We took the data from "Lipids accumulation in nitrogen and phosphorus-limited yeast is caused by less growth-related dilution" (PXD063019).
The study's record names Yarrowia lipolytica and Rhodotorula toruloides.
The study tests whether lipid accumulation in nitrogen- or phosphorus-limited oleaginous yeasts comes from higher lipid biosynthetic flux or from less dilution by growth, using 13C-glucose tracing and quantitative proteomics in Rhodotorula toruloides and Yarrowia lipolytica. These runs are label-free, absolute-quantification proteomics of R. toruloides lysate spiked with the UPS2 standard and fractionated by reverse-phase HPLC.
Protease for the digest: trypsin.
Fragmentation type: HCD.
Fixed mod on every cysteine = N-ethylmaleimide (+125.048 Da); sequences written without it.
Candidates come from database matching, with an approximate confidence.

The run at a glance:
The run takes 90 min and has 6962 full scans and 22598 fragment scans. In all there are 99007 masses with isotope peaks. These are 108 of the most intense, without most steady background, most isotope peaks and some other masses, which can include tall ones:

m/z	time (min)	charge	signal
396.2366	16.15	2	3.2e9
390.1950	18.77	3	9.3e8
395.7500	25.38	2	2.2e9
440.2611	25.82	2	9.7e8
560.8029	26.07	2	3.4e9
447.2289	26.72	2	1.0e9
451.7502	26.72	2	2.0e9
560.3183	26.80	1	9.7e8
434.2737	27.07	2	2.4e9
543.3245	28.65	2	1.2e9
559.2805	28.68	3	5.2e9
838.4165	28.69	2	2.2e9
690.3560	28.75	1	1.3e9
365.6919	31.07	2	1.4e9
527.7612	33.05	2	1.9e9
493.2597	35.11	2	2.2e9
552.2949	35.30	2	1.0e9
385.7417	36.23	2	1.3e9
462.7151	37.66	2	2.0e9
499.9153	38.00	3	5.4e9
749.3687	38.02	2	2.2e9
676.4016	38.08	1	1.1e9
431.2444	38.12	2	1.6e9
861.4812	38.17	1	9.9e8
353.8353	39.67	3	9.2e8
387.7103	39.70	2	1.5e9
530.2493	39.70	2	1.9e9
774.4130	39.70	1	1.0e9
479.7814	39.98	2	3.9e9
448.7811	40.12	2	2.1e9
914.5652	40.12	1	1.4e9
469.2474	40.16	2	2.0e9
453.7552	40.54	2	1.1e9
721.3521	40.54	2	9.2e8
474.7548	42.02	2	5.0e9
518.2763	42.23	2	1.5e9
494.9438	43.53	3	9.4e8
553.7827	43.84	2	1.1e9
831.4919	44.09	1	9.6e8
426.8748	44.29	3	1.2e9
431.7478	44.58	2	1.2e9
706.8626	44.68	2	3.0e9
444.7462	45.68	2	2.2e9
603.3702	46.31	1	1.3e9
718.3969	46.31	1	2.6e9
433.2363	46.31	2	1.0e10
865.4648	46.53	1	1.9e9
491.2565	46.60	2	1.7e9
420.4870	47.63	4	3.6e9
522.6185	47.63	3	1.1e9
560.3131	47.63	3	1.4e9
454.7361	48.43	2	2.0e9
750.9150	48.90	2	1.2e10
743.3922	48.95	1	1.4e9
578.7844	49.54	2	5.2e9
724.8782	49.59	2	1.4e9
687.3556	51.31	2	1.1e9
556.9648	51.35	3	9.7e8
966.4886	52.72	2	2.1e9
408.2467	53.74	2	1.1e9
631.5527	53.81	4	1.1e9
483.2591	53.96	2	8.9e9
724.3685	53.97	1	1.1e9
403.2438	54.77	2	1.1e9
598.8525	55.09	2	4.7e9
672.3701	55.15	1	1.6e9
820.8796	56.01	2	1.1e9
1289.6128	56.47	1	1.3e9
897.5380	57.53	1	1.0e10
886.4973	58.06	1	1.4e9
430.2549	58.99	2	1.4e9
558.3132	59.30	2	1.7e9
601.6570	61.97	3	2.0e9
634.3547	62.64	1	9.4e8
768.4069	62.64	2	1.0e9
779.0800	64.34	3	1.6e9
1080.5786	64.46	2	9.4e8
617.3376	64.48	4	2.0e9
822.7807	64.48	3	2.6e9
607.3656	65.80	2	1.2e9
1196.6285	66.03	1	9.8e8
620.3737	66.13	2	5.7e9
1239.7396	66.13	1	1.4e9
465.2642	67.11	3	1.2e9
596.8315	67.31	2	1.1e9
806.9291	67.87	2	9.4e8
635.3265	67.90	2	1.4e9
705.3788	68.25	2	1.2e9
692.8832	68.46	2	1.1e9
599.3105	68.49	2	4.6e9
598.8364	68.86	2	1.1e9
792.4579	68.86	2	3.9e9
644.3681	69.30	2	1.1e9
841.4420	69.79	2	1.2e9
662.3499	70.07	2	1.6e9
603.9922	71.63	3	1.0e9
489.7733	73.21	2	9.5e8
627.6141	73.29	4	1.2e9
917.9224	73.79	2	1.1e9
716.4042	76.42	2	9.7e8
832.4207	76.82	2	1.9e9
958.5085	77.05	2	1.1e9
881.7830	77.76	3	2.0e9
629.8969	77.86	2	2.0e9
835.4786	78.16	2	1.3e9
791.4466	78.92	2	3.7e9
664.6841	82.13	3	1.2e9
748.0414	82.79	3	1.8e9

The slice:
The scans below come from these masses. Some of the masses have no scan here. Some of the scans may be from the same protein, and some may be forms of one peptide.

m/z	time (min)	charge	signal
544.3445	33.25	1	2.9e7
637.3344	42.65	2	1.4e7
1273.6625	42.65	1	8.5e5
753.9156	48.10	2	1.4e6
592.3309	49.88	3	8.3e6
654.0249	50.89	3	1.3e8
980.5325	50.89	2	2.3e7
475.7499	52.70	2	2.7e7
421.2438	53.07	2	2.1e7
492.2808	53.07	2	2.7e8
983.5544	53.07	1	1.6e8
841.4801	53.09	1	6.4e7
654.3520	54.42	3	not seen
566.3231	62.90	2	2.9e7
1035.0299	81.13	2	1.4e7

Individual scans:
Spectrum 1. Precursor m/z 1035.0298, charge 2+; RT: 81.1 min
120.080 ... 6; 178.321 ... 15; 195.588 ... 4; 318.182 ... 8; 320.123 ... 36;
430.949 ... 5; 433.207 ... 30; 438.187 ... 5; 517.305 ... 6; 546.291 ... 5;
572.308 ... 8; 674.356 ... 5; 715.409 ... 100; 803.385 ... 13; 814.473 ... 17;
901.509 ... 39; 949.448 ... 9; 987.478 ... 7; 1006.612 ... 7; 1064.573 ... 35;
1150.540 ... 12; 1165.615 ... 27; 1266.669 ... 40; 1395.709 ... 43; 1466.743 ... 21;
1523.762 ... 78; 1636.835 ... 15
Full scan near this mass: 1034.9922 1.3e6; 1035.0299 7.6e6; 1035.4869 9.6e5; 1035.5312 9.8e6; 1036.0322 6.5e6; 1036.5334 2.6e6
Marked peaks:
y7: 715.409
y15: 1523.762
y13: 1395.709
y12: 1266.669
y9: 901.509
b3: 320.123
y10: 1064.573
b4: 433.207
y11: 1165.615
y14: 1466.743
y8: 814.473
y16: 1636.835
b8: 803.385
b11-H2O: 1150.540
GFL internal: 318.182
b10-H2O: 987.478
imm(F): 120.080
y5: 517.305
b7: 674.356
b5: 546.291
Putative peptide: DGFLLGAETTYSVPTGAITR
Reliability: very high

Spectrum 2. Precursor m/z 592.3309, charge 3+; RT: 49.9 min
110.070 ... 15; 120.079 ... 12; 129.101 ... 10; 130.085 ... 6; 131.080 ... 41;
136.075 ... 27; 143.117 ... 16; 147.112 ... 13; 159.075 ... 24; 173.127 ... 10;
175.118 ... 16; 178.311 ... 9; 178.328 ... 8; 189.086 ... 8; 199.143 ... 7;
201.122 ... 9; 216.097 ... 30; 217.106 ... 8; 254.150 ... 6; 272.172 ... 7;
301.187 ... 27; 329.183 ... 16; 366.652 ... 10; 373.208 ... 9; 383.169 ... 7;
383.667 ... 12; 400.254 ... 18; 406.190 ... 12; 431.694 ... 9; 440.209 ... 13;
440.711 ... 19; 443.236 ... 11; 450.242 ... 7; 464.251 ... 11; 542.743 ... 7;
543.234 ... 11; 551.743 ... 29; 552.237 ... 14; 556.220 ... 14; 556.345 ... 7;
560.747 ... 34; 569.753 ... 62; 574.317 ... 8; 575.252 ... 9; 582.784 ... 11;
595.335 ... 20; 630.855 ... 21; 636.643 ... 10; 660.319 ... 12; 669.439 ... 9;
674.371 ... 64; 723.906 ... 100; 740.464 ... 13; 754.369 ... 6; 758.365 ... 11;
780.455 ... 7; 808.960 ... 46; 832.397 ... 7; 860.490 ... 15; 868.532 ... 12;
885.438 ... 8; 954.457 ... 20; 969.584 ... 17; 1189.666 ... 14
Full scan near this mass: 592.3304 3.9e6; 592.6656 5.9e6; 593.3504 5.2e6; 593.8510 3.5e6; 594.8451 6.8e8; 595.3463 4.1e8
Marked peaks:
y14++: 723.906
y13++: 674.371
y16++: 808.960
a2: 131.080
b3: 216.097
imm(Y): 136.075
a4: 301.187
b2: 159.075
y12++: 630.855
y11++: 595.335
y4: 400.254
y9: 969.584
b4: 329.183
y11: 1189.666
y1: 147.112
y7: 740.464
y8: 868.532
y1-H2O: 129.101
y6: 669.439
y15++: 780.455
PGV internal: 254.150
y1-NH3: 130.085
Putative peptide: SAGIVSAGYTQALRPGVK
Reliability: very high

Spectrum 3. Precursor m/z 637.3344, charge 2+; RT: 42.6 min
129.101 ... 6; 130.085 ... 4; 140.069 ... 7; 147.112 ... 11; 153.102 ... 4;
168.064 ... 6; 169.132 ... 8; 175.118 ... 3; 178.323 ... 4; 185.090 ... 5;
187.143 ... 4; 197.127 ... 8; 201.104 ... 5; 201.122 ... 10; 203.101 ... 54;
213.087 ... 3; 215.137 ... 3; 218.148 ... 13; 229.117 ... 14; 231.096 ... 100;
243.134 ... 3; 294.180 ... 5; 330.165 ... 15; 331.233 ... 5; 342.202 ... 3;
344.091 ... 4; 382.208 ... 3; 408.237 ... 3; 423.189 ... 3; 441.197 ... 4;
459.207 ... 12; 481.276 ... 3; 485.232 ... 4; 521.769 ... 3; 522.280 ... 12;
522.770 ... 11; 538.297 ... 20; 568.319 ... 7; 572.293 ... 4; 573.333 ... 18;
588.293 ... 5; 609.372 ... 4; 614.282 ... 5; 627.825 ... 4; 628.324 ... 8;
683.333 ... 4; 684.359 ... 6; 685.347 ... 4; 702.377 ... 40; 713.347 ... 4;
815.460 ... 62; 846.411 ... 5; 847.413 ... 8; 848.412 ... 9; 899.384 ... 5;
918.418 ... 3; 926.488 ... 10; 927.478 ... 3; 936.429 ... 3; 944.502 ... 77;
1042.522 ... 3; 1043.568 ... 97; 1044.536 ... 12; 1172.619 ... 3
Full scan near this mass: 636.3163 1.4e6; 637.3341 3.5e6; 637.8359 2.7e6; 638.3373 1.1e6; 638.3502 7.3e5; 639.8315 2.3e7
Marked peaks:
b2: 231.096
y9: 1043.568
y8: 944.502
y7: 815.460
a2: 203.101
y6: 702.377
y5: 573.333
b3: 330.165
Q(+0.98)V internal: 229.117
y2: 218.148
b4: 459.207
y1: 147.112
y2-NH3: 201.122
y8-H2O: 926.488
p-H2O++: 628.324
y6-H2O: 684.359
y1-H2O: 129.101
y3: 331.233
y6-NH3: 685.347
y1-NH3: 130.085
b4-H2O: 441.197
LENQ internal: 485.232
b5: 572.293
y8-NH3: 927.478
EL-CO internal: 215.137
b2-H2O: 213.087
y10: 1172.619
y7++: 408.237
EL internal: 243.134
VEL internal: 342.202
Putative peptide: TQ(+0.98)VELENQIAK
Reliability: very high

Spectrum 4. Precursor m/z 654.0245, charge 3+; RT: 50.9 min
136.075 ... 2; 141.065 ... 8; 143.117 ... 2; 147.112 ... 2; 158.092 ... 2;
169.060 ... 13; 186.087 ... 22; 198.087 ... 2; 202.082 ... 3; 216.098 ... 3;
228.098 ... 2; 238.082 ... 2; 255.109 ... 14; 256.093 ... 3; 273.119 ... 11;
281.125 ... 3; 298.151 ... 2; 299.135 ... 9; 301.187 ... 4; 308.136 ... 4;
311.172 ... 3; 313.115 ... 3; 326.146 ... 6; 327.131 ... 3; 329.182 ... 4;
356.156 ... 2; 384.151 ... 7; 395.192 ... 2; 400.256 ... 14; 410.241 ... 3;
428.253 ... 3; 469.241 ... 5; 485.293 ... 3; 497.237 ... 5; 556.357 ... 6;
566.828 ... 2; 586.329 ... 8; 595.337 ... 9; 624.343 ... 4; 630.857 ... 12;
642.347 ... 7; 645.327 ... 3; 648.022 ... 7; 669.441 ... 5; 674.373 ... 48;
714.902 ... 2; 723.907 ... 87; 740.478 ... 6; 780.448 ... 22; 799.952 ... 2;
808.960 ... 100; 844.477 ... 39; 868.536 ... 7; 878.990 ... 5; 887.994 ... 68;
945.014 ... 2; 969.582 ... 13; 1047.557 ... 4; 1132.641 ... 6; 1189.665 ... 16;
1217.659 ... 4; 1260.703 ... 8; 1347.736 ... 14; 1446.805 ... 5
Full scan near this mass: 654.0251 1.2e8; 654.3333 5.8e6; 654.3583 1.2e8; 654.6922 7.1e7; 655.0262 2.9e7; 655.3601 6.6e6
Relative to scan 2, the neutral mass is about 185.08 Da heavier. Shared peaks include scan 2's y9, y11, y11++, y12++, y13++, y14++, y15++ and y16++.
Marked peaks:
y16++: 808.960
y14++: 723.907
y18++: 887.994
y13++: 674.373
y17++: 844.477
y15++: 780.448
b2: 186.087
y11: 1189.665
b3-H2O: 255.109
y4: 400.256
y13: 1347.736
y9: 969.582
b2-NH3: 169.060
y12++: 630.857
b3: 273.119
y11++: 595.337
y11-H2O++: 586.329
y12: 1260.703
y8: 868.536
b5-NH3: 384.151
p-H2O+++: 648.022
b4-H2O: 326.146
y10: 1132.641
y7: 740.478
y5: 556.357
y6: 669.441
y18-H2O++: 878.990
b6-NH3: 497.237
y14: 1446.805
SAGI internal: 329.182
SAG internal: 216.098
NS internal: 202.082
b3-NH3: 256.093
b4-NH3: 327.131
y9++: 485.293
y19++: 945.014
a2: 158.092
y14-H2O++: 714.902
y1: 147.112
y10++: 566.828
y16-H2O++: 799.952
SAG-H2O internal: 198.087
imm(Y): 136.075
Putative peptide: ANSAGIVSAGYTQALRPGVK
Reliability: very high

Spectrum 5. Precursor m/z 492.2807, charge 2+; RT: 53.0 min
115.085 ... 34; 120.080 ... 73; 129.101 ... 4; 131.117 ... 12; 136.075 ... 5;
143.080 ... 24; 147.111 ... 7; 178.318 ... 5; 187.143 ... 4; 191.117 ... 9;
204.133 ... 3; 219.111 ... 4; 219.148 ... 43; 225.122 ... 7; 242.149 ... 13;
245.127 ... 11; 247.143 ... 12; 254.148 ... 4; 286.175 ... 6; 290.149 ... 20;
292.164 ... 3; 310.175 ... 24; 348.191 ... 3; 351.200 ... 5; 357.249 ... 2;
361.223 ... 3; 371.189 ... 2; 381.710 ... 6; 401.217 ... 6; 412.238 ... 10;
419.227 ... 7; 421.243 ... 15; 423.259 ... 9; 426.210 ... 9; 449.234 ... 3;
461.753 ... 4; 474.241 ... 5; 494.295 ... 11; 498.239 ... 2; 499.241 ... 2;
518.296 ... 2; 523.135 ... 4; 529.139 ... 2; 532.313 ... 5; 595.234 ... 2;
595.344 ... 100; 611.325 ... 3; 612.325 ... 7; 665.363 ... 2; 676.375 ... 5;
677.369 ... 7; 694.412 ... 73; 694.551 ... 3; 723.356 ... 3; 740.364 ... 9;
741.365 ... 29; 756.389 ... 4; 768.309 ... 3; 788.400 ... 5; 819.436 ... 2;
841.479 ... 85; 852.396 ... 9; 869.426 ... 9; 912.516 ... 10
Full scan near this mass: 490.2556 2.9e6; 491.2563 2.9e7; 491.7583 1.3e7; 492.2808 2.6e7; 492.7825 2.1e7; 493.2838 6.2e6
Marked peaks:
y5: 595.344
y7: 841.479
y6: 694.412
imm(F): 120.080
FV-CO internal: 219.148
a2: 115.085
b2: 143.080
y2: 310.175
b3: 290.149
y7++: 421.243
FV internal: 247.143
y4: 494.295
y7-H2O++: 412.238
y8: 912.516
y3: 423.259
AF-CO internal: 191.117
AFVT internal: 419.227
y1: 147.111
TAI internal: 286.175
imm(Y): 136.075
AF internal: 219.111
y1-H2O: 129.101
FVT internal: 348.191
TAIY internal: 449.234
y2-H2O: 292.164
b8-H2O: 819.436
Putative peptide: AAFVTAIYK
Reliability: very high
Probable co-eluting peptide: LQELM(+15.99)FGK [z=2] - y2 204.133, b2 242.149, y3 351.200, b3 371.189, y4 498.239, y6 740.364

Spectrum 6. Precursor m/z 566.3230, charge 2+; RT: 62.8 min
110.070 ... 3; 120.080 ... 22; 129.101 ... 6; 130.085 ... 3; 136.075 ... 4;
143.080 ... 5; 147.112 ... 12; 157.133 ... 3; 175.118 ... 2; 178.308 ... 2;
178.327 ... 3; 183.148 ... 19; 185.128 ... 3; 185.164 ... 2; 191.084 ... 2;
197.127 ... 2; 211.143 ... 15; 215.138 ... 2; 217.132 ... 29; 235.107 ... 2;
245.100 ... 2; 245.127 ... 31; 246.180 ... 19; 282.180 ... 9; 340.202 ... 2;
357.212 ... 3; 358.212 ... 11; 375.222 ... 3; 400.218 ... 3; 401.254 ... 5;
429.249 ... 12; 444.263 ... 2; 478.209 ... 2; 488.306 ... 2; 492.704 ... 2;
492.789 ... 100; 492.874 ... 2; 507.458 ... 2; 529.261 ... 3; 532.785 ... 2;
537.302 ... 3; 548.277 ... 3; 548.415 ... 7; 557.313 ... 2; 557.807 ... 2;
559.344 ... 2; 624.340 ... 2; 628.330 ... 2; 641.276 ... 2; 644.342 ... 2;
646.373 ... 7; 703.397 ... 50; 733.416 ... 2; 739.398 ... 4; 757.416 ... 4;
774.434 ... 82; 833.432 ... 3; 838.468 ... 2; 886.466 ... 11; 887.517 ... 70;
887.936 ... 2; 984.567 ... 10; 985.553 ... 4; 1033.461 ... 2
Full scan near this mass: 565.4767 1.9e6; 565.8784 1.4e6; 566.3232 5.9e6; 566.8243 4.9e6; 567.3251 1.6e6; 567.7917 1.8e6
Marked peaks:
y10++: 492.789
y8: 774.434
y9: 887.517
y7: 703.397
b2: 245.127
a2: 217.132
imm(F): 120.080
PL-CO internal: 183.148
y2: 246.180
PL internal: 211.143
b4: 429.249
y1: 147.112
b9: 886.466
b3: 358.212
y10: 984.567
PLA internal: 282.180
y6: 646.373
y1-H2O: 129.101
a4: 401.254
b8: 757.416
y3: 375.222
y1-NH3: 130.085
y3-H2O: 357.212
LA-CO internal: 157.133
LA internal: 185.128
p-H2O++: 557.313
y5: 559.344
b7: 644.342
y9++: 444.263
y4: 488.306
p-NH3++: 557.807
b3-H2O: 340.202
Putative peptide: FPLAGSALEVK
Reliability: very high

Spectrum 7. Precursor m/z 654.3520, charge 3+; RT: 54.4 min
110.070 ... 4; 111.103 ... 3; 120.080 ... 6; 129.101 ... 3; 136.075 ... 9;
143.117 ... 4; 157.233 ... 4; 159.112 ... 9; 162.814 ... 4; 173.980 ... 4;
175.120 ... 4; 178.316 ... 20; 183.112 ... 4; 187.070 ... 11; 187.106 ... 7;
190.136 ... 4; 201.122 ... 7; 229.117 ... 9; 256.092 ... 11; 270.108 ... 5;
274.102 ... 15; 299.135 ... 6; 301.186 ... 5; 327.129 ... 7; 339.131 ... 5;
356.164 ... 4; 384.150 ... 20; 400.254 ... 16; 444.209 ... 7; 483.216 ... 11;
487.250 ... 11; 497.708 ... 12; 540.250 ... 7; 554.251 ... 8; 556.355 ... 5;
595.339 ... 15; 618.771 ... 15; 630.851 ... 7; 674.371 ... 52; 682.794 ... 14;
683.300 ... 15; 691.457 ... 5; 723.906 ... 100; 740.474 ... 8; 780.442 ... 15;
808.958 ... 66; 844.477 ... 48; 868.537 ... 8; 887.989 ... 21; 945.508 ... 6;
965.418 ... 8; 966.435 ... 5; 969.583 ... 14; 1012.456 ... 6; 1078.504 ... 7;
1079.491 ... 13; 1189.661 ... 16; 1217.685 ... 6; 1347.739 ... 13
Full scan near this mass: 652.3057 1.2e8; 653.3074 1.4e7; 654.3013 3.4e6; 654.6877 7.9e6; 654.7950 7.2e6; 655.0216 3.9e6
Relative to scan 4, the neutral mass is about 0.98 Da heavier. Recurring here: scan 4's y12++, y13, y13++, y14++, y15++, y16++, y17++ and y18++. Shifted by that mass, divided by the ion's charge: that scan's b2 to 187.070, b3 to 274.102, y19++ to 945.508.
Marked peaks:
y14++: 723.906
y16++: 808.958
y13++: 674.371
y17++: 844.477
y18++: 887.989
b5-H2O: 384.150
y11: 1189.661
y4: 400.254
y11++: 595.339
b3: 274.102
y15++: 780.442
y9: 969.583
y13: 1347.739
b2: 187.070
b3-H2O: 256.092
VS-CO internal: 159.112
imm(Y): 136.075
y8: 868.537
y7: 740.474
y12++: 630.851
VS internal: 187.106
b4-H2O: 327.129
y19++: 945.508
y5: 556.355
y1-H2O: 129.101
Putative peptide: AN(+0.98)SAGIVSAGYTQALRPGVK
Reliability: very high

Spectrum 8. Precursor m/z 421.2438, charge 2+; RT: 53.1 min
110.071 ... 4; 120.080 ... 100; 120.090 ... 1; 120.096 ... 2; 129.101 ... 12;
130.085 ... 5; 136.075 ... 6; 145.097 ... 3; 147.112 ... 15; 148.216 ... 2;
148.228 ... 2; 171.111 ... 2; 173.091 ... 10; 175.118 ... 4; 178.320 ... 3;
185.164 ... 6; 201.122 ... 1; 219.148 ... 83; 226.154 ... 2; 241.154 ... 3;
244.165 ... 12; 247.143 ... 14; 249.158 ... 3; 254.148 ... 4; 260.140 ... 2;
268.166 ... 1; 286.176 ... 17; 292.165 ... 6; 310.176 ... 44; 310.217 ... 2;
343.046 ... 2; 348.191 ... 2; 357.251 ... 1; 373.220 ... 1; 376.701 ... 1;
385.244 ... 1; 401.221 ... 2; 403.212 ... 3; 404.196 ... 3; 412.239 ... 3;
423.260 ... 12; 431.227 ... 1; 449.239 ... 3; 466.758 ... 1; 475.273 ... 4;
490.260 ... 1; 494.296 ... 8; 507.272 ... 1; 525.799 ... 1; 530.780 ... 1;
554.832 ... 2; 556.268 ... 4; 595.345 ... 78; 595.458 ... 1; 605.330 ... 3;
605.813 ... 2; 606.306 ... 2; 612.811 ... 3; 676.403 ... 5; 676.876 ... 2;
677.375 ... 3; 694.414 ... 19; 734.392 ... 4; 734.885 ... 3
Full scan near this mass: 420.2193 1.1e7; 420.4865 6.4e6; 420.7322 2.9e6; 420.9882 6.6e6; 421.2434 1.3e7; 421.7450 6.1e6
Relative to scan 5, this peptide measures about 142.07 Da lighter. The two peak together, so the shorter may have broken off the longer in the ion source. Shared peaks include scan 5's y1, y2, y3, y4, y5 and y6.
Marked peaks:
imm(F): 120.080
a2: 219.148
y5: 595.345
y2: 310.176
y6: 694.414
TAI internal: 286.176
y1: 147.112
b2: 247.143
y1-H2O: 129.101
y3: 423.260
TA internal: 173.091
y4: 494.296
y2-H2O: 292.165
imm(Y): 136.075
y6-H2O: 676.403
y1-NH3: 130.085
TAIY internal: 449.239
p-H2O++: 412.239
TA-CO internal: 145.097
b3: 348.191
b4-H2O: 401.221
VTAI internal: 385.244
TAI-H2O internal: 268.166
VT internal: 201.122
Putative peptide: FVTAIYK
Reliability: very high

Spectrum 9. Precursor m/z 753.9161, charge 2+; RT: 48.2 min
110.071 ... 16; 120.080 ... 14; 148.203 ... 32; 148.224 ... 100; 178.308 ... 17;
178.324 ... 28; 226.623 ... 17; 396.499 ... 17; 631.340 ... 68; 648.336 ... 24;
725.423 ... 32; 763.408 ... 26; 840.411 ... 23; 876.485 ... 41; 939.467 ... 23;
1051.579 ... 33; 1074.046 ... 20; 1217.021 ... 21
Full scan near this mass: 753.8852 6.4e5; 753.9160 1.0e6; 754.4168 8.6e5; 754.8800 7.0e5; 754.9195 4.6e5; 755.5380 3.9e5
Marked peaks:
y6: 631.340
b8: 876.485
y10: 1051.579
b7: 763.408
imm(H): 110.071
Putative peptide: LDVQGHLLPATQSK
Reliability: low

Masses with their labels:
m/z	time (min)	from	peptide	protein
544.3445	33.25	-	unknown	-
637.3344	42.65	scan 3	TQ(+0.98)VELENQIAK	BY PROTMAP: gi|472585755|gb|EMS23306.1| voltage-dependent ion-selective channel [Rhodosporidium toruloides NP11] gi|647400558|emb|CDR46128.1| RHTO0S12e00760g1_1 [Rhodosporidium toruloides] (A0A0K3CMF3)
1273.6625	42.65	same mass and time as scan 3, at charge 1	TQ(+0.98)VELENQIAK	BY PROTMAP: gi|472585755|gb|EMS23306.1| voltage-dependent ion-selective channel [Rhodosporidium toruloides NP11] gi|647400558|emb|CDR46128.1| RHTO0S12e00760g1_1 [Rhodosporidium toruloides] (A0A0K3CMF3)
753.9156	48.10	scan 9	LDVQGHLLPATQSK (uncertain)	BY PROTMAP: gi|472585755|gb|EMS23306.1| voltage-dependent ion-selective channel [Rhodosporidium toruloides NP11] gi|647400558|emb|CDR46128.1| RHTO0S12e00760g1_1 [Rhodosporidium toruloides] (A0A0K3CMF3), if the peptide is right
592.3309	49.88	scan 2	SAGIVSAGYTQALRPGVK	BY PROTMAP: gi|472585755|gb|EMS23306.1| voltage-dependent ion-selective channel [Rhodosporidium toruloides NP11] gi|647400558|emb|CDR46128.1| RHTO0S12e00760g1_1 [Rhodosporidium toruloides] (A0A0K3CMF3)
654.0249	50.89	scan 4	ANSAGIVSAGYTQALRPGVK	BY PROTMAP: gi|472585755|gb|EMS23306.1| voltage-dependent ion-selective channel [Rhodosporidium toruloides NP11] gi|647400558|emb|CDR46128.1| RHTO0S12e00760g1_1 [Rhodosporidium toruloides] (A0A0K3CMF3)
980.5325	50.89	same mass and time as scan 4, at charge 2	ANSAGIVSAGYTQALRPGVK	BY PROTMAP: gi|472585755|gb|EMS23306.1| voltage-dependent ion-selective channel [Rhodosporidium toruloides NP11] gi|647400558|emb|CDR46128.1| RHTO0S12e00760g1_1 [Rhodosporidium toruloides] (A0A0K3CMF3)
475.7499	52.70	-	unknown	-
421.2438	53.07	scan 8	FVTAIYK	BY PROTMAP: gi|472585755|gb|EMS23306.1| voltage-dependent ion-selective channel [Rhodosporidium toruloides NP11] gi|647400558|emb|CDR46128.1| RHTO0S12e00760g1_1 [Rhodosporidium toruloides] (A0A0K3CMF3)
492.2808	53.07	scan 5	AAFVTAIYK	BY PROTMAP: gi|472585755|gb|EMS23306.1| voltage-dependent ion-selective channel [Rhodosporidium toruloides NP11] gi|647400558|emb|CDR46128.1| RHTO0S12e00760g1_1 [Rhodosporidium toruloides] (A0A0K3CMF3)
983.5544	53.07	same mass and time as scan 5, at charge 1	AAFVTAIYK	BY PROTMAP: gi|472585755|gb|EMS23306.1| voltage-dependent ion-selective channel [Rhodosporidium toruloides NP11] gi|647400558|emb|CDR46128.1| RHTO0S12e00760g1_1 [Rhodosporidium toruloides] (A0A0K3CMF3)
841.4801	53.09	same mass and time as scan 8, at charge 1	FVTAIYK	BY PROTMAP: gi|472585755|gb|EMS23306.1| voltage-dependent ion-selective channel [Rhodosporidium toruloides NP11] gi|647400558|emb|CDR46128.1| RHTO0S12e00760g1_1 [Rhodosporidium toruloides] (A0A0K3CMF3)
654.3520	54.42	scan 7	AN(+0.98)SAGIVSAGYTQALRPGVK	BY PROTMAP: gi|472585755|gb|EMS23306.1| voltage-dependent ion-selective channel [Rhodosporidium toruloides NP11] gi|647400558|emb|CDR46128.1| RHTO0S12e00760g1_1 [Rhodosporidium toruloides] (A0A0K3CMF3)
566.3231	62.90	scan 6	FPLAGSALEVK	BY PROTMAP: gi|472585755|gb|EMS23306.1| voltage-dependent ion-selective channel [Rhodosporidium toruloides NP11] gi|647400558|emb|CDR46128.1| RHTO0S12e00760g1_1 [Rhodosporidium toruloides] (A0A0K3CMF3)
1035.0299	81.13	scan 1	DGFLLGAETTYSVPTGAITR	BY PROTMAP: gi|472585755|gb|EMS23306.1| voltage-dependent ion-selective channel [Rhodosporidium toruloides NP11] gi|647400558|emb|CDR46128.1| RHTO0S12e00760g1_1 [Rhodosporidium toruloides] (A0A0K3CMF3)

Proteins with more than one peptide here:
- Scans 1, 2, 3, 4, 5, 6, 7 and 8: 7 peptides of BY PROTMAP: gi|472585755|gb|EMS23306.1| voltage-dependent ion-selective channel [Rhodosporidium toruloides NP11] gi|647400558|emb|CDR46128.1| RHTO0S12e00760g1_1 [Rhodosporidium toruloides] (FGENESH: predicted gene_14.240, A0A0K3CMF3). These scans cover residues 29-39, 90-100, 118-126, 153-172 and 246-265 of its 292 residues. Scan 9 may belong here too.